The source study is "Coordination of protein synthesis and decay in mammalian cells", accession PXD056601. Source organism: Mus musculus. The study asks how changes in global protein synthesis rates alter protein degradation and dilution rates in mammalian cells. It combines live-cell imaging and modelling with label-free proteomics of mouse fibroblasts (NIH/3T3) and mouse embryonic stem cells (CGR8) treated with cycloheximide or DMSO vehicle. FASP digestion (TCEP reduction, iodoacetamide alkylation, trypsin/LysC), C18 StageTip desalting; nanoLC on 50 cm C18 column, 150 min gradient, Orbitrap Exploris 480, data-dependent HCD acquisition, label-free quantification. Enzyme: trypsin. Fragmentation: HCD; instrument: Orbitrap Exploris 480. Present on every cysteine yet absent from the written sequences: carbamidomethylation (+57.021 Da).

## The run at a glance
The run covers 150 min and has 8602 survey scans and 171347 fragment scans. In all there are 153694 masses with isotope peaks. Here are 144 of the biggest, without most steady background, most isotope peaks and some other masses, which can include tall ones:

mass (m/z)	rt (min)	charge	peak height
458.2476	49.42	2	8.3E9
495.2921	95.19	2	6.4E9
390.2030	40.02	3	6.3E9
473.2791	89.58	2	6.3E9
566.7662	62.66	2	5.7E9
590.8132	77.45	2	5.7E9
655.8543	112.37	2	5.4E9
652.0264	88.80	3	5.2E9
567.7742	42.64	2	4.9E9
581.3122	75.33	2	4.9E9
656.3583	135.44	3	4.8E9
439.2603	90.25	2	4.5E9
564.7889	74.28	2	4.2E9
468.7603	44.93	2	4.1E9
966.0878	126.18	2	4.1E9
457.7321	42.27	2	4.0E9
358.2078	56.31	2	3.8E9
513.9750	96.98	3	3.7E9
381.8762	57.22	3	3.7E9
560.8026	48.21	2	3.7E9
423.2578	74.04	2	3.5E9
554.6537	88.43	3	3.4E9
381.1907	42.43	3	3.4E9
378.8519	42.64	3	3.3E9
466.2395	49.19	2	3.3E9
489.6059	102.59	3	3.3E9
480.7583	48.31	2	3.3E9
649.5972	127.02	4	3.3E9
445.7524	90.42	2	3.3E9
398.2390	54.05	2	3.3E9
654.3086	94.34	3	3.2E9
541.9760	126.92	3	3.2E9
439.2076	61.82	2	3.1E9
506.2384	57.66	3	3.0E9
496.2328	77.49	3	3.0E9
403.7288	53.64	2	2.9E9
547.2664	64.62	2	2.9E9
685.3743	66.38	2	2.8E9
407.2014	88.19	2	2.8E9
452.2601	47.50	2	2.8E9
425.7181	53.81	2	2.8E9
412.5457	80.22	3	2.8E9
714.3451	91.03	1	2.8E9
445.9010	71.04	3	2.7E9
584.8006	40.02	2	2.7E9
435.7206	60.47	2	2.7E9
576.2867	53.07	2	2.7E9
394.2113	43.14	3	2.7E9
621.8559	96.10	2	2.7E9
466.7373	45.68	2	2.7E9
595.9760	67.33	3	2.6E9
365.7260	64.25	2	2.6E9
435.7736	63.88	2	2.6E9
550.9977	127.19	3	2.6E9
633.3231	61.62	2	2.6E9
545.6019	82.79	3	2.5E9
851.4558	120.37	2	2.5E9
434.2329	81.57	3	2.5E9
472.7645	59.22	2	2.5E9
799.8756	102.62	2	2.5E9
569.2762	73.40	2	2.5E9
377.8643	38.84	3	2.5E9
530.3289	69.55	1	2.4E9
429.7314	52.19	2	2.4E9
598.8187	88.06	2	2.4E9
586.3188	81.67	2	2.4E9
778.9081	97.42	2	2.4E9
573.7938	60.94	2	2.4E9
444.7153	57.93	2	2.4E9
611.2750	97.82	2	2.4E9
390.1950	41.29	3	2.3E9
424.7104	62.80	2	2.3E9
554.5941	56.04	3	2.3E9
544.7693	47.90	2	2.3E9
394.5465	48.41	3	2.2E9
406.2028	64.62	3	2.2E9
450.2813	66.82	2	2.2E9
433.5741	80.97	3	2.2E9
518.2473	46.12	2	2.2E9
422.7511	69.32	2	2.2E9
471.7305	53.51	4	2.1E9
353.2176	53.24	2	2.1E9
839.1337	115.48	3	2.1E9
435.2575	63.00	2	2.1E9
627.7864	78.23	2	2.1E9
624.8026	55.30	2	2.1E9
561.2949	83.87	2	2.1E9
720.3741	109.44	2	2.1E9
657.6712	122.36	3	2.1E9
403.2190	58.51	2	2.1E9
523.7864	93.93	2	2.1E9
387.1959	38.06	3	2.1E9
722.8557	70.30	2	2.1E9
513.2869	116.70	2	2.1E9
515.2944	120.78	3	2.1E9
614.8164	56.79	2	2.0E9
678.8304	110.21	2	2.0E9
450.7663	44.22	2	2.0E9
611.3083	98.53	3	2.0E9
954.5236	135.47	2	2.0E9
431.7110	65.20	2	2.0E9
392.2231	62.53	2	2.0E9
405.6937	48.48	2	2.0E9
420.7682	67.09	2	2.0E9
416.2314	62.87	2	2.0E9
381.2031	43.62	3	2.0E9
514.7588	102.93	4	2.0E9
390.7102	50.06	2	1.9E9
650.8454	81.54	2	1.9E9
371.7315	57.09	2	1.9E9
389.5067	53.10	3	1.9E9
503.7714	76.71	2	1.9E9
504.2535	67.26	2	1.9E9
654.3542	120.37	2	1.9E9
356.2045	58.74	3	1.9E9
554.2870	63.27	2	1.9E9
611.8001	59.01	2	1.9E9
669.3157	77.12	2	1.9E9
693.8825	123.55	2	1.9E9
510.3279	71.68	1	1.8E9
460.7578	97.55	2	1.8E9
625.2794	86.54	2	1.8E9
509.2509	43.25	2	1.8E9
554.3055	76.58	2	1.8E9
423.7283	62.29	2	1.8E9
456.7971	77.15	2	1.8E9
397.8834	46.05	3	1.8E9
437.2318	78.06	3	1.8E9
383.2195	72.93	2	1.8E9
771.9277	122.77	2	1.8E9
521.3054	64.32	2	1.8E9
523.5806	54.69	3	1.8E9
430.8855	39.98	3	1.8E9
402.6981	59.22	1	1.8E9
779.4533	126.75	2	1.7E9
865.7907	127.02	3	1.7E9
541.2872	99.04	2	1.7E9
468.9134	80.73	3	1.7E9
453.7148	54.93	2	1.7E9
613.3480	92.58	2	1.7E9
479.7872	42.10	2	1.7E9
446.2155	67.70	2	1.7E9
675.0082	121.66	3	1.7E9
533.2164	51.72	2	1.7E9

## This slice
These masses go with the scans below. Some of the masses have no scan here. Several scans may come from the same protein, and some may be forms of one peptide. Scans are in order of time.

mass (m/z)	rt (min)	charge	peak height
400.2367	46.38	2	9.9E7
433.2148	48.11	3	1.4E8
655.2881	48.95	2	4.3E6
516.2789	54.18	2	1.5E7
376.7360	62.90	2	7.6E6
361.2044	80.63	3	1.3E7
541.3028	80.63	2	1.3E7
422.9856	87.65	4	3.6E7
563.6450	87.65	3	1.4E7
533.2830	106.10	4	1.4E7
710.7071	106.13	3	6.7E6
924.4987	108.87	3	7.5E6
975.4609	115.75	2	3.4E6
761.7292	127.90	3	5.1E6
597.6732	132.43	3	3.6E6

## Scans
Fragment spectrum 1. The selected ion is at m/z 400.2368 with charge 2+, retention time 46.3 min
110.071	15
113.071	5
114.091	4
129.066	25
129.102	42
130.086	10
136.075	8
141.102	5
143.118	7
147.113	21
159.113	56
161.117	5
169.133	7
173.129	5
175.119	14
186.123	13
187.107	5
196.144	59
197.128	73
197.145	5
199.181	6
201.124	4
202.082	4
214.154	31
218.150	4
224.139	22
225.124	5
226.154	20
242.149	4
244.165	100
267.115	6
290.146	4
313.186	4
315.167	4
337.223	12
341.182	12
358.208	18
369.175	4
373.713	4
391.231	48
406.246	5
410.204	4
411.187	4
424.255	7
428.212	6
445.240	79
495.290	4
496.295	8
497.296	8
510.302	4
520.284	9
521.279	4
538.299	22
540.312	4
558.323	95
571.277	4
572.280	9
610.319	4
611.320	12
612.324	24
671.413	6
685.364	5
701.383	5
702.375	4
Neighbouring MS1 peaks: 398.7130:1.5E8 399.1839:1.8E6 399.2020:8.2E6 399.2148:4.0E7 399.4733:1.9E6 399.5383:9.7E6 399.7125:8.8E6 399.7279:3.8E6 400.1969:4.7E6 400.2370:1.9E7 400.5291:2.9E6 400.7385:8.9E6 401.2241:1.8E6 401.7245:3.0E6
Hits: {"QILSNPK": "50%", "QLLSNPK": "50%"}
From: Utrophin (Utrn, E9Q6R7)
Fragment annotation, assuming the first:
110.071	15	none
113.071	5	none
114.091	4	none
129.066	25	none
129.102	42	y1-H2O
130.086	10	y1-NH3
136.075	8	none
141.102	5	none
143.118	7	none
147.113	21	y1
159.113	56	none
161.117	5	none
169.133	7	none
173.129	5	int LS-CO
175.119	14	none
186.123	13	none
187.107	5	none
196.144	59	none
197.128	73	none
197.145	5	none
199.181	6	none
201.124	4	int LS
202.082	4	int SN
214.154	31	a2
218.150	4	none
224.139	22	b2-H2O
225.124	5	b2-NH3
226.154	20	y2-H2O
242.149	4	b2
244.165	100	y2
267.115	6	none
290.146	4	none
313.186	4	none
315.167	4	int LSN
337.223	12	b3-H2O
341.182	12	y3-NH3
358.208	18	y3
369.175	4	none
373.713	4	none
391.231	48	p-H2O++
406.246	5	none
410.204	4	none
411.187	4	none
424.255	7	b4-H2O
428.212	6	y4-NH3
445.240	79	y4
495.290	4	none
496.295	8	none
497.296	8	none
510.302	4	none
520.284	9	none
521.279	4	none
538.299	22	b5-H2O
540.312	4	y5-H2O
558.323	95	y5
571.277	4	none
572.280	9	none
610.319	4	none
611.320	12	none
612.324	24	none
671.413	6	y6
685.364	5	none
701.383	5	none
702.375	4	none

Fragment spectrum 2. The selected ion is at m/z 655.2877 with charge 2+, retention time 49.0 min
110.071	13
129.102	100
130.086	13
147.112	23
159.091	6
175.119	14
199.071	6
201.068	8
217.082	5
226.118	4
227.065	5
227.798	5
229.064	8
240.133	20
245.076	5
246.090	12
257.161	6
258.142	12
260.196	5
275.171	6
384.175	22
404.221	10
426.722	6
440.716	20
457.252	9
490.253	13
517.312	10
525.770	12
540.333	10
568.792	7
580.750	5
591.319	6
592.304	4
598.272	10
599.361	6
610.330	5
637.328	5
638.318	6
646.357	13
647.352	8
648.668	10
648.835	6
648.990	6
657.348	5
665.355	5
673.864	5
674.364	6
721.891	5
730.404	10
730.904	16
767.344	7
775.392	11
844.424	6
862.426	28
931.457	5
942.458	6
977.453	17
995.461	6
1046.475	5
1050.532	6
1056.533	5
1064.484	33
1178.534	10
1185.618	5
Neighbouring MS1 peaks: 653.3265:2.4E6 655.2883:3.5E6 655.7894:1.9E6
Hits: {"MNSDSEELTQR": "99%"}
From: Utrophin (Utrn, E9Q6R7)
Fragment annotation:
110.071	13	none
129.102	100	none
130.086	13	none
147.112	23	none
159.091	6	none
175.119	14	y1
199.071	6	none
201.068	8	none
217.082	5	none
226.118	4	none
227.065	5	none
227.798	5	none
229.064	8	b2-NH3
240.133	20	none
245.076	5	none
246.090	12	b2
257.161	6	none
258.142	12	none
260.196	5	none
275.171	6	none
384.175	22	none
404.221	10	y3
426.722	6	none
440.716	20	none
457.252	9	none
490.253	13	none
517.312	10	y4
525.770	12	none
540.333	10	none
568.792	7	none
580.750	5	none
591.319	6	none
592.304	4	none
598.272	10	none
599.361	6	none
610.330	5	none
637.328	5	none
638.318	6	none
646.357	13	y5
647.352	8	none
648.668	10	none
648.835	6	none
648.990	6	none
657.348	5	none
665.355	5	none
673.864	5	none
674.364	6	none
721.891	5	none
730.404	10	none
730.904	16	none
767.344	7	none
775.392	11	y6
844.424	6	none
862.426	28	y7
931.457	5	none
942.458	6	none
977.453	17	y8
995.461	6	none
1046.475	5	y9-H2O
1050.532	6	none
1056.533	5	none
1064.484	33	y9
1178.534	10	y10
1185.618	5	none

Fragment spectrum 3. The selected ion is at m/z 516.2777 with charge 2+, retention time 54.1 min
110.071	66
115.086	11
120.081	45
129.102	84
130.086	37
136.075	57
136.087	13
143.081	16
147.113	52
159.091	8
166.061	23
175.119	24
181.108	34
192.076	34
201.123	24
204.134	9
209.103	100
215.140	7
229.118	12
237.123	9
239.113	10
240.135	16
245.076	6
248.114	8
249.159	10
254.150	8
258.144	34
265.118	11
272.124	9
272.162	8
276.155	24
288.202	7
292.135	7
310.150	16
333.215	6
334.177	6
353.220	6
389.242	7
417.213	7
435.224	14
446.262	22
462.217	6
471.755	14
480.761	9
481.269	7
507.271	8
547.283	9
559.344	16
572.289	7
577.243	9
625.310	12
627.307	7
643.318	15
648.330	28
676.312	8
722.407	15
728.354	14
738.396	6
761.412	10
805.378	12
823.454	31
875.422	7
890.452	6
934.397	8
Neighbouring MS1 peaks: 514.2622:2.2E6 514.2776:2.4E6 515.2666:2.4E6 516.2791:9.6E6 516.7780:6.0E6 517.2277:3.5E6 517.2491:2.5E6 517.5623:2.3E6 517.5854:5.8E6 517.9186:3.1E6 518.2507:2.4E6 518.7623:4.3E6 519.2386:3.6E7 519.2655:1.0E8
Hits: {"AHTYLGIEK": "99%"}
From: Utrophin (Utrn, E9Q6R7)
Fragment annotation:
110.071	66	Imm-H
115.086	11	none
120.081	45	none
129.102	84	y1-H2O
130.086	37	y1-NH3
136.075	57	Imm-Y
136.087	13	none
143.081	16	none
147.113	52	y1
159.091	8	none
166.061	23	none
175.119	24	none
181.108	34	a2
192.076	34	none
201.123	24	none
204.134	9	none
209.103	100	b2
215.140	7	none
229.118	12	none
237.123	9	int TY-CO
239.113	10	int HT
240.135	16	none
245.076	6	none
248.114	8	none
249.159	10	none
254.150	8	none
258.144	34	y2-H2O
265.118	11	int TY
272.124	9	none
272.162	8	none
276.155	24	y2
288.202	7	none
292.135	7	none
310.150	16	b3
333.215	6	none
334.177	6	int YLG
353.220	6	none
389.242	7	y3
417.213	7	none
435.224	14	int TYLG
446.262	22	y4
462.217	6	none
471.755	14	y8-H2O++
480.761	9	y8++
481.269	7	none
507.271	8	p-H2O++
547.283	9	none
559.344	16	y5
572.289	7	none
577.243	9	none
625.310	12	b6-H2O
627.307	7	none
643.318	15	b6
648.330	28	none
676.312	8	none
722.407	15	y6
728.354	14	none
738.396	6	b7-H2O
761.412	10	none
805.378	12	none
823.454	31	y7
875.422	7	none
890.452	6	none
934.397	8	none
Apparently also in the isolation window: AAEITASVDR, 2+, precursor 516.77. Ions: b2 143.081, y1 175.119, b3 272.124, y5 547.283, y6 648.330, y7 761.412, y8 890.452

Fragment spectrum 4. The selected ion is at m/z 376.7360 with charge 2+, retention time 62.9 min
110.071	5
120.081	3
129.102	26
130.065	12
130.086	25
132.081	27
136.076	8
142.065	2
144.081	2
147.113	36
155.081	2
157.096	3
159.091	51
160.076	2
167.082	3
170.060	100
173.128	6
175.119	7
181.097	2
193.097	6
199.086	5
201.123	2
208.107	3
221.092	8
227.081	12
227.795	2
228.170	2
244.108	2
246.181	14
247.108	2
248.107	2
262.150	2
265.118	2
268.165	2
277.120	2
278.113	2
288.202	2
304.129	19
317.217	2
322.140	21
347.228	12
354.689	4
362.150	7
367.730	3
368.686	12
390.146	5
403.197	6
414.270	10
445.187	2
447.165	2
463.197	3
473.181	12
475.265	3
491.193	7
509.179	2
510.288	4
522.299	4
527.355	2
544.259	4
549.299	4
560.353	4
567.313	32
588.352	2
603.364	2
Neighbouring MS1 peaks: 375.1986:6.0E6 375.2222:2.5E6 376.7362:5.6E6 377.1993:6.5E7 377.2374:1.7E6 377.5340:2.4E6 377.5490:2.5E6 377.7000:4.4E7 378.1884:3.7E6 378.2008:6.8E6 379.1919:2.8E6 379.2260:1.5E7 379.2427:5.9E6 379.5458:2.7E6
Hits: {"QPLPGLK": "90%"}
From: Utrophin (Utrn, E9Q6R7)
Fragment annotation:
110.071	5	none
120.081	3	none
129.102	26	y1-H2O
130.065	12	none
130.086	25	y1-NH3
132.081	27	none
136.076	8	none
142.065	2	none
144.081	2	none
147.113	36	y1
155.081	2	none
157.096	3	none
159.091	51	none
160.076	2	none
167.082	3	none
170.060	100	none
173.128	6	none
175.119	7	none
181.097	2	none
193.097	6	none
199.086	5	none
201.123	2	none
208.107	3	b2-H2O
221.092	8	none
227.081	12	none
227.795	2	none
228.170	2	none
244.108	2	none
246.181	14	none
247.108	2	none
248.107	2	none
262.150	2	none
265.118	2	none
268.165	2	none
277.120	2	none
278.113	2	none
288.202	2	none
304.129	19	none
317.217	2	y3
322.140	21	none
347.228	12	none
354.689	4	none
362.150	7	none
367.730	3	p-H2O++
368.686	12	none
390.146	5	none
403.197	6	none
414.270	10	y4
445.187	2	none
447.165	2	none
463.197	3	none
473.181	12	none
475.265	3	b5-H2O
491.193	7	none
509.179	2	none
510.288	4	none
522.299	4	none
527.355	2	y5
544.259	4	none
549.299	4	none
560.353	4	none
567.313	32	none
588.352	2	b6-H2O
603.364	2	none

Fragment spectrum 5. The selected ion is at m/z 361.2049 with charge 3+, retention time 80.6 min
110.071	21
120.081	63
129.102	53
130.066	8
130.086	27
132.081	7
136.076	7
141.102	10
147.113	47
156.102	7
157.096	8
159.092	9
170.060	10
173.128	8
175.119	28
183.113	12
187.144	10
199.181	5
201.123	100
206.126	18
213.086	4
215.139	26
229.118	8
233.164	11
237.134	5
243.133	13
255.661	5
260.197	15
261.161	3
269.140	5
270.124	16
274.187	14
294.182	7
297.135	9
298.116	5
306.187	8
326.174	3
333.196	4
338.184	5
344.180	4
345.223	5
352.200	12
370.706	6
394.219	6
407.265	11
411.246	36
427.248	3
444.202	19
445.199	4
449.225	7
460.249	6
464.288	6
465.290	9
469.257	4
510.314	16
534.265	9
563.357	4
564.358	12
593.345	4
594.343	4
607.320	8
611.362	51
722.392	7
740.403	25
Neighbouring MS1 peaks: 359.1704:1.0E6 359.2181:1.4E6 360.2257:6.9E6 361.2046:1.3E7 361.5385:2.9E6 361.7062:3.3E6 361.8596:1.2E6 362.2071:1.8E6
Hits: {"DLLETVHVR": "99%"}
From: Utrophin (Utrn, E9Q6R7)
Fragment annotation:
110.071	21	Imm-H
120.081	63	none
129.102	53	none
130.066	8	none
130.086	27	none
132.081	7	none
136.076	7	none
141.102	10	none
147.113	47	none
156.102	7	none
157.096	8	none
159.092	9	none
170.060	10	none
173.128	8	none
175.119	28	y1
183.113	12	none
187.144	10	none
199.181	5	none
201.123	100	a2
206.126	18	y3++
213.086	4	none
215.139	26	none
229.118	8	b2
233.164	11	none
237.134	5	none
243.133	13	none
255.661	5	y4++
260.197	15	none
261.161	3	none
269.140	5	none
270.124	16	none
274.187	14	y2
294.182	7	none
297.135	9	none
298.116	5	none
306.187	8	y5++
326.174	3	int LET-H2O
333.196	4	none
338.184	5	int TVH
344.180	4	int LET
345.223	5	none
352.200	12	none
370.706	6	y6++
394.219	6	y3-NH3
407.265	11	none
411.246	36	y3
427.248	3	y7++
444.202	19	none
445.199	4	none
449.225	7	none
460.249	6	none
464.288	6	none
465.290	9	none
469.257	4	none
510.314	16	y4
534.265	9	none
563.357	4	none
564.358	12	none
593.345	4	none
594.343	4	none
607.320	8	none
611.362	51	y5
722.392	7	y6-H2O
740.403	25	y6

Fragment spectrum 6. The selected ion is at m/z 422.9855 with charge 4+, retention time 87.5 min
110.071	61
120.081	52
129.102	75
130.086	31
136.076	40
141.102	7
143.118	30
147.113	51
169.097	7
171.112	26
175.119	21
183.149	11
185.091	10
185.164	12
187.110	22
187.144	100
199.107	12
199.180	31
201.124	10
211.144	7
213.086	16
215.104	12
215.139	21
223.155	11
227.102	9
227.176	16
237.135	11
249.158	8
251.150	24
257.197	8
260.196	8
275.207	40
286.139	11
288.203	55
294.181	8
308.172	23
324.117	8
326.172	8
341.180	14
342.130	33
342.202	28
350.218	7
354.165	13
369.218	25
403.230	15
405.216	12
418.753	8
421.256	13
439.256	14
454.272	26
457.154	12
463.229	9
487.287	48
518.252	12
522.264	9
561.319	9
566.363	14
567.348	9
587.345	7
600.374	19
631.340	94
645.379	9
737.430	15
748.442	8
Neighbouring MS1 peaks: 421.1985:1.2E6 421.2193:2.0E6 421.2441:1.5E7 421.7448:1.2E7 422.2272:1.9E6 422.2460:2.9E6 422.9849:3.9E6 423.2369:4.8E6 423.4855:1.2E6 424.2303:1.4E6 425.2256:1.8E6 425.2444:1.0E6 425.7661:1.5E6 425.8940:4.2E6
Hits: {"LLDPEDVAVHLPDKK": "99%"}
From: Utrophin (Utrn, E9Q6R7)
Fragment annotation:
110.071	61	Imm-H
120.081	52	none
129.102	75	y1-H2O
130.086	31	y1-NH3
136.076	40	none
141.102	7	none
143.118	30	none
147.113	51	y1
169.097	7	none
171.112	26	none
175.119	21	none
183.149	11	none
185.091	10	none
185.164	12	none
187.110	22	y3-NH3++
187.144	100	none
199.107	12	none
199.180	31	a2
201.124	10	none
211.144	7	none
213.086	16	none
215.104	12	none
215.139	21	none
223.155	11	none
227.102	9	none
227.176	16	b2
237.135	11	none
249.158	8	none
251.150	24	none
257.197	8	y2-H2O
260.196	8	none
275.207	40	y2
286.139	11	int DVA
288.203	55	none
294.181	8	none
308.172	23	int AVH
324.117	8	int DPE-H2O
326.172	8	int LDP
341.180	14	int PDK
342.130	33	int DPE
342.202	28	b3
350.218	7	int VHL
354.165	13	none
369.218	25	y6++
403.230	15	none
405.216	12	none
418.753	8	y7++
421.256	13	int AVHL
439.256	14	b4
454.272	26	y8++
457.154	12	int DPED
463.229	9	int HLPD
487.287	48	y4
518.252	12	none
522.264	9	none
561.319	9	y10++
566.363	14	none
567.348	9	none
587.345	7	none
600.374	19	y5
631.340	94	none
645.379	9	none
737.430	15	y6
748.442	8	none

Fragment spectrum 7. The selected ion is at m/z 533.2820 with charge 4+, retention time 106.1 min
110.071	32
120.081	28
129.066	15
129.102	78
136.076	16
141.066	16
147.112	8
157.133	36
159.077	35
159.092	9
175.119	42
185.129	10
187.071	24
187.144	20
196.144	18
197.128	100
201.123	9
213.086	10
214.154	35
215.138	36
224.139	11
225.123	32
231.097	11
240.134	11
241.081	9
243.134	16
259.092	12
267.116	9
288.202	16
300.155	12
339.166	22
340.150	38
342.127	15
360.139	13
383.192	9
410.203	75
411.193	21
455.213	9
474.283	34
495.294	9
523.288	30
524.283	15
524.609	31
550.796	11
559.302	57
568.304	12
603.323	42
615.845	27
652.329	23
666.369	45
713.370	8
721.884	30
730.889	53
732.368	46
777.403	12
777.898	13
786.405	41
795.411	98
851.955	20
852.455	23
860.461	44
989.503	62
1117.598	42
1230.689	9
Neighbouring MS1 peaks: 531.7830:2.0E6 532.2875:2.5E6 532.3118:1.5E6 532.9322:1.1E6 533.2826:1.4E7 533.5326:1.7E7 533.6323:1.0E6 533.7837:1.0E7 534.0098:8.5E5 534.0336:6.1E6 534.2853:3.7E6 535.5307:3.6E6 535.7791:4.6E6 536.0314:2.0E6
Hits: {"QLDAIEETIKEKEEWLR": "99%"}
From: Utrophin (Utrn, E9Q6R7)
Fragment annotation:
110.071	32	none
120.081	28	none
129.066	15	none
129.102	78	none
136.076	16	none
141.066	16	none
147.112	8	none
157.133	36	int AI-CO
159.077	35	int DA-CO
159.092	9	Imm-W
175.119	42	y1
185.129	10	int AI
187.071	24	int DA
187.144	20	int TI-CO
196.144	18	none
197.128	100	int TI-H2O
201.123	9	none
213.086	10	int ET-H2O
214.154	35	a2
215.138	36	int TI
224.139	11	b2-H2O
225.123	32	b2-NH3
231.097	11	int ET
240.134	11	none
241.081	9	int EE-H2O
243.134	16	int IE
259.092	12	int EE
267.116	9	none
288.202	16	y2
300.155	12	int LDA
339.166	22	b3-H2O
340.150	38	b3-NH3
342.127	15	int EET-H2O
360.139	13	int EET
383.192	9	none
410.203	75	b4-H2O
411.193	21	none
455.213	9	none
474.283	34	y3
495.294	9	none
523.288	30	b5-H2O
524.283	15	none
524.609	31	none
550.796	11	none
559.302	57	y8++
568.304	12	y13+++
603.323	42	y4
615.845	27	y9++
652.329	23	b6-H2O
666.369	45	y10++
713.370	8	none
721.884	30	y11-H2O++
730.889	53	y11++
732.368	46	y5
777.403	12	none
777.898	13	none
786.405	41	y12-H2O++
795.411	98	y12++
851.955	20	y13++
852.455	23	y13++ isotope
860.461	44	y6
989.503	62	y7
1117.598	42	y8
1230.689	9	y9

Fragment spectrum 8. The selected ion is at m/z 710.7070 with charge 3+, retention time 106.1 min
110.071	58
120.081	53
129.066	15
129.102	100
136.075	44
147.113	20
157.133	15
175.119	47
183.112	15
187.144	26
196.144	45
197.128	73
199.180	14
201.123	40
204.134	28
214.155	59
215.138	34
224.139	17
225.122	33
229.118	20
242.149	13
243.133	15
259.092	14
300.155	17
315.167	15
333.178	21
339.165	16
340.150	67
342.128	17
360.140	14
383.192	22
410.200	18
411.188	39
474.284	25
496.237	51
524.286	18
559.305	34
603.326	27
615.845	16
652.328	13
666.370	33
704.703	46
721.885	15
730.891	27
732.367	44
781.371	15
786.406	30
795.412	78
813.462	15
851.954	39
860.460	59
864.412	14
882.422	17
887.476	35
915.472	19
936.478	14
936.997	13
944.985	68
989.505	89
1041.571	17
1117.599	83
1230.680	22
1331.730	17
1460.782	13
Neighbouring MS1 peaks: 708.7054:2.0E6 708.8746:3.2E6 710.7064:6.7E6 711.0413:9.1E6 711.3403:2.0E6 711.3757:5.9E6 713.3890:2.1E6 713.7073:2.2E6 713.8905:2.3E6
Same neutral mass as scan 7, at another charge and at about the same time. Shared peaks include scan 7's y8, y8++, y9, y9++, y10++, y11++, y12++ and y13++.
Hits: {"QLDAIEETIKEKEEWLR": "99%"}
From: Utrophin (Utrn, E9Q6R7)
Fragment annotation:
110.071	58	none
120.081	53	none
129.066	15	none
129.102	100	none
136.075	44	none
147.113	20	none
157.133	15	none
175.119	47	y1
183.112	15	none
187.144	26	int TI-CO
196.144	45	none
197.128	73	int TI-H2O
199.180	14	none
201.123	40	int LD-CO
204.134	28	none
214.155	59	a2
215.138	34	int TI
224.139	17	b2-H2O
225.122	33	b2-NH3
229.118	20	int LD
242.149	13	b2
243.133	15	int IE
259.092	14	int EE
300.155	17	int LDA
315.167	15	none
333.178	21	none
339.165	16	b3-H2O
340.150	67	b3-NH3
342.128	17	int EET-H2O
360.140	14	int EET
383.192	22	none
410.200	18	b4-H2O
411.188	39	b4-NH3
474.284	25	y3
496.237	51	none
524.286	18	none
559.305	34	y8++
603.326	27	y4
615.845	16	y9++
652.328	13	b6-H2O
666.370	33	y10++
704.703	46	p-H2O+++
721.885	15	y11-H2O++
730.891	27	y11++
732.367	44	y5
781.371	15	b7-H2O
786.406	30	y12-H2O++
795.412	78	y12++
813.462	15	none
851.954	39	y13++
860.460	59	y6
864.412	14	none
882.422	17	b8-H2O
887.476	35	y14++
915.472	19	none
936.478	14	y15-NH3++
936.997	13	none
944.985	68	y15++
989.505	89	y7
1041.571	17	none
1117.599	83	y8
1230.680	22	y9
1331.730	17	y10
1460.782	13	y11

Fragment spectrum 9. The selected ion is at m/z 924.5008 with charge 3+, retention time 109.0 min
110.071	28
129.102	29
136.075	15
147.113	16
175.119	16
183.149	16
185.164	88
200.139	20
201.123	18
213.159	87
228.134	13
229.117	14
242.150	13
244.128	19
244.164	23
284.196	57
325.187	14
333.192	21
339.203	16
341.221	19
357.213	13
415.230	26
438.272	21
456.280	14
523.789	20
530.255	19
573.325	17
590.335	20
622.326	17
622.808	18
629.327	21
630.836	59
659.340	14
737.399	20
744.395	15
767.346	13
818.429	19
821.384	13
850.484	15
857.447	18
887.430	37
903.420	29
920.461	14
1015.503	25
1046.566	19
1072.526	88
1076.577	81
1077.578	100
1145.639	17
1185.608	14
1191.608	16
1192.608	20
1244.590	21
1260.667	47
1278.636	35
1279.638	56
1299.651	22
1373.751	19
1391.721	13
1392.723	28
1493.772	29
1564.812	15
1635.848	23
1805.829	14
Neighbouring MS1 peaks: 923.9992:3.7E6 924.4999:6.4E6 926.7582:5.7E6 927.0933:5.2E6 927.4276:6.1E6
Hits: {"VLQVLHQNNVDLVNIGGTDIVDGNPK": "90%"}
From: Utrophin (Utrn, E9Q6R7)
Fragment annotation:
110.071	28	Imm-H
129.102	29	y1-H2O
136.075	15	none
147.113	16	y1
175.119	16	none
183.149	16	none
185.164	88	a2
200.139	20	int QV-CO
201.123	18	int DL-CO
213.159	87	b2
228.134	13	int QV
229.117	14	int DL
242.150	13	int LQ
244.128	19	none
244.164	23	y2
284.196	57	none
325.187	14	none
333.192	21	none
339.203	16	none
341.221	19	b3
357.213	13	none
415.230	26	y4
438.272	21	none
456.280	14	none
523.789	20	b9++
530.255	19	y5
573.325	17	b10++
590.335	20	none
622.326	17	b11-NH3++
622.808	18	none
629.327	21	y6
630.836	59	b11++
659.340	14	none
737.399	20	none
744.395	15	none
767.346	13	none
818.429	19	none
821.384	13	none
850.484	15	b15++
857.447	18	none
887.430	37	none
903.420	29	none
920.461	14	none
1015.503	25	y10
1046.566	19	b9
1072.526	88	y11
1076.577	81	none
1077.578	100	none
1145.639	17	b10
1185.608	14	y12
1191.608	16	none
1192.608	20	none
1244.590	21	none
1260.667	47	b11
1278.636	35	none
1279.638	56	none
1299.651	22	y13
1373.751	19	b12
1391.721	13	none
1392.723	28	none
1493.772	29	none
1564.812	15	none
1635.848	23	none
1805.829	14	none
Apparently also in the isolation window: IVAATLSDPELFKEWK, 2+, precursor 924.00. Ions: b3 284.196, y2 333.192, b5 456.280, y5 737.399, y8 1076.577, y9 1191.608, y10 1278.636, y11 1391.721

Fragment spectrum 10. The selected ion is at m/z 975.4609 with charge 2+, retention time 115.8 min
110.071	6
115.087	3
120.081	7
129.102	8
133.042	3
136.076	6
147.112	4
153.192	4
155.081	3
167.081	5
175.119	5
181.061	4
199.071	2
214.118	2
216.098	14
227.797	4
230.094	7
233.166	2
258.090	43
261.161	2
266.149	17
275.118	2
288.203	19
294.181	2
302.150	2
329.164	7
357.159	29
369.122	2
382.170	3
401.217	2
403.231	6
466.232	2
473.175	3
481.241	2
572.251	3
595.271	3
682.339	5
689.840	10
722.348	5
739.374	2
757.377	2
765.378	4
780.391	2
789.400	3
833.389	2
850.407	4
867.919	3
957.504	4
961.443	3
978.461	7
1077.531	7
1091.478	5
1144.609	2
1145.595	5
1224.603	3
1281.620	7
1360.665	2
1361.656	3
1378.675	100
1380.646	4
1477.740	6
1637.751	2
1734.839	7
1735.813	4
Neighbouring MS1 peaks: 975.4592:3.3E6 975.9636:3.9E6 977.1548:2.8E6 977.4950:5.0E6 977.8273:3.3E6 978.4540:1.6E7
Hits: {"SQPCVPGFVQQGFDDLR": "99%"}
From: Utrophin (Utrn, E9Q6R7)
Fragment annotation:
110.071	6	none
115.087	3	none
120.081	7	Imm-F
129.102	8	none
133.042	3	Imm-C(cam)
136.076	6	none
147.112	4	none
153.192	4	none
155.081	3	int PG
167.081	5	none
175.119	5	y1
181.061	4	none
199.071	2	b2-NH3
214.118	2	none
216.098	14	b2
227.797	4	none
230.094	7	int PC-CO
233.166	2	none
258.090	43	int PC
261.161	2	none
266.149	17	none
275.118	2	none
288.203	19	y2
294.181	2	none
302.150	2	int PGF
329.164	7	none
357.159	29	int PCV
369.122	2	none
382.170	3	none
401.217	2	int VPGF
403.231	6	y3
466.232	2	none
473.175	3	b4
481.241	2	none
572.251	3	b5
595.271	3	none
682.339	5	none
689.840	10	y12++
722.348	5	y6
739.374	2	y13++
757.377	2	none
765.378	4	none
780.391	2	none
789.400	3	none
833.389	2	none
850.407	4	y7
867.919	3	y15++
957.504	4	none
961.443	3	y8-NH3
978.461	7	y8
1077.531	7	y9
1091.478	5	none
1144.609	2	none
1145.595	5	none
1224.603	3	y10
1281.620	7	y11
1360.665	2	y12-H2O
1361.656	3	y12-NH3
1378.675	100	y12
1380.646	4	none
1477.740	6	y13
1637.751	2	none
1734.839	7	y15
1735.813	4	none

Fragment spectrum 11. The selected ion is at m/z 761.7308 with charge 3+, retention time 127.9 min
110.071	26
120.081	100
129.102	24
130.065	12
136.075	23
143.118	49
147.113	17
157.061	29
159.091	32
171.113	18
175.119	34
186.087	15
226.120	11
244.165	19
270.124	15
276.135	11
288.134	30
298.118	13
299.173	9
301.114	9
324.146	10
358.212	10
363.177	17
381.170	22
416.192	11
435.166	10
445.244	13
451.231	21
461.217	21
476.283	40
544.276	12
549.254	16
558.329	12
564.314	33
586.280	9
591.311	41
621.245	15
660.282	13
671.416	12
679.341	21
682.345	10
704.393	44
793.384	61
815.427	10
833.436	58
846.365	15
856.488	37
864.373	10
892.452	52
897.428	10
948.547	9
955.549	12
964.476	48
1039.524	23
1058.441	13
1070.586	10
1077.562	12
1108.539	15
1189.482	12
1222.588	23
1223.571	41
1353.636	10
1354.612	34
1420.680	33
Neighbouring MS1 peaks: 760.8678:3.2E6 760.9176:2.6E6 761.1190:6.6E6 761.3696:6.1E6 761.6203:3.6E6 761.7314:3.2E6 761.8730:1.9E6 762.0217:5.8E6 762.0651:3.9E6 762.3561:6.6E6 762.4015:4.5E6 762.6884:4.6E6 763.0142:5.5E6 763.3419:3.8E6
Hits: {"QTLDQLSEIGQDVGQLLSNPK": "90%"}
From: Utrophin (Utrn, E9Q6R7)
Fragment annotation:
110.071	26	none
120.081	100	none
129.102	24	y1-H2O
130.065	12	none
136.075	23	none
143.118	49	none
147.113	17	y1
157.061	29	none
159.091	32	none
171.113	18	none
175.119	34	none
186.087	15	none
226.120	11	none
244.165	19	y2
270.124	15	none
276.135	11	none
288.134	30	none
298.118	13	none
299.173	9	none
301.114	9	none
324.146	10	none
358.212	10	y3
363.177	17	none
381.170	22	none
416.192	11	none
435.166	10	none
445.244	13	y4
451.231	21	none
461.217	21	none
476.283	40	none
544.276	12	none
549.254	16	none
558.329	12	y5
564.314	33	none
586.280	9	b5
591.311	41	y11-NH3++
621.245	15	none
660.282	13	none
671.416	12	y6
679.341	21	none
682.345	10	b6-NH3
704.393	44	none
793.384	61	none
815.427	10	none
833.436	58	none
846.365	15	none
856.488	37	y8
864.373	10	none
892.452	52	none
897.428	10	b8-H2O
948.547	9	none
955.549	12	y9
964.476	48	none
1039.524	23	none
1058.441	13	none
1070.586	10	y10
1077.562	12	none
1108.539	15	none
1189.482	12	none
1222.588	23	none
1223.571	41	none
1353.636	10	none
1354.612	34	none
1420.680	33	none

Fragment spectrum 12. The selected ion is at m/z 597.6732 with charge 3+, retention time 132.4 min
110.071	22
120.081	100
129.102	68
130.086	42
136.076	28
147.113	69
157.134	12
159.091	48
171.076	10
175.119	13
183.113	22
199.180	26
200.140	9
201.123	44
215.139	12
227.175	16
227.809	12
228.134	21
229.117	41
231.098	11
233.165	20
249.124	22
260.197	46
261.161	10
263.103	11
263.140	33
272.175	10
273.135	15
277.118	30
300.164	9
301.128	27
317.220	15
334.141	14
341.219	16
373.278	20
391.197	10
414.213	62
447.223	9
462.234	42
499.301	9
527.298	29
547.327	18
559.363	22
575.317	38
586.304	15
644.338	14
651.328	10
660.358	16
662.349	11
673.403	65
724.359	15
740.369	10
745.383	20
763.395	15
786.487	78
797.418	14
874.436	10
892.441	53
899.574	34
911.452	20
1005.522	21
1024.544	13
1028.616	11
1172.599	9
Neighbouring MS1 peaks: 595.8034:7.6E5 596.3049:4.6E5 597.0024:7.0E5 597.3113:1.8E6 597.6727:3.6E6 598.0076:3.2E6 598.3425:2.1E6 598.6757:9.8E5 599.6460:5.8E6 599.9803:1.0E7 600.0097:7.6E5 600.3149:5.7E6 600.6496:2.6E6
Hits: {"KFDAISTELLNWILK": "99%"}
From: Utrophin (Utrn, E9Q6R7)
Fragment annotation:
110.071	22	none
120.081	100	Imm-F
129.102	68	y1-H2O
130.086	42	y1-NH3
136.076	28	none
147.113	69	y1
157.134	12	none
159.091	48	Imm-W
171.076	10	none
175.119	13	none
183.113	22	int IS-H2O
199.180	26	int LL-CO
200.140	9	int LN-CO
201.123	44	int IS
215.139	12	none
227.175	16	int LL
227.809	12	none
228.134	21	int LN
229.117	41	none
231.098	11	int TE
233.165	20	none
249.124	22	none
260.197	46	y2
261.161	10	none
263.103	11	int FD
263.140	33	none
272.175	10	none
273.135	15	int NW-CO
277.118	30	none
300.164	9	none
301.128	27	int NW
317.220	15	none
334.141	14	int FDA
341.219	16	int LLN
373.278	20	y3
391.197	10	b3
414.213	62	int LNW
447.223	9	int FDAI
462.234	42	b4
499.301	9	none
527.298	29	int LLNW
547.327	18	a5
559.363	22	y4
575.317	38	b5
586.304	15	none
644.338	14	b6-H2O
651.328	10	none
660.358	16	none
662.349	11	b6
673.403	65	y5
724.359	15	none
740.369	10	none
745.383	20	b7-H2O
763.395	15	b7
786.487	78	y6
797.418	14	none
874.436	10	b8-H2O
892.441	53	b8
899.574	34	y7
911.452	20	none
1005.522	21	b9
1024.544	13	none
1028.616	11	y8
1172.599	9	none
Apparently also in the isolation window: LDIFEFLNHVEDGLK, 3+, precursor 596.98. Ions: b2 229.117, y3 317.220, y6 660.358, y7 797.418, y8 911.452, y9 1024.544

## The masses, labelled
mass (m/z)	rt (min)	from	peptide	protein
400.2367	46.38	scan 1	QILSNPK (I or L uncertain)	Utrn
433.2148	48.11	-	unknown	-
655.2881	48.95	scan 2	MNSDSEELTQR	Utrn
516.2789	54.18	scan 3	AHTYLGIEK	Utrn
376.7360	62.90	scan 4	QPLPGLK	Utrn
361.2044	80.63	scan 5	DLLETVHVR	Utrn
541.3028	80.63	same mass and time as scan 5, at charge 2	DLLETVHVR	Utrn
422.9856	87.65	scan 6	LLDPEDVAVHLPDKK	Utrn
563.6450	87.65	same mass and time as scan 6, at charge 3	LLDPEDVAVHLPDKK	Utrn
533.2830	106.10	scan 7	QLDAIEETIKEKEEWLR	Utrn
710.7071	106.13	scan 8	QLDAIEETIKEKEEWLR	Utrn
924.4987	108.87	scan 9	VLQVLHQNNVDLVNIGGTDIVDGNPK	Utrn
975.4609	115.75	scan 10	SQPCVPGFVQQGFDDLR	Utrn
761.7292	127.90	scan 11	QTLDQLSEIGQDVGQLLSNPK	Utrn
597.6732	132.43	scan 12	KFDAISTELLNWILK	Utrn

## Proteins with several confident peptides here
- Scans 1, 2, 3, 4, 5, 6, 7, 8, 9, 10, 11 and 12: 11 peptides of Utrophin (Utrn, E9Q6R7). These scans cover residues 96-121, 218-241, 585-605, 610-620, 651-659, 691-705, 806-822, 832-838 and 867-883 of its 3430 residues.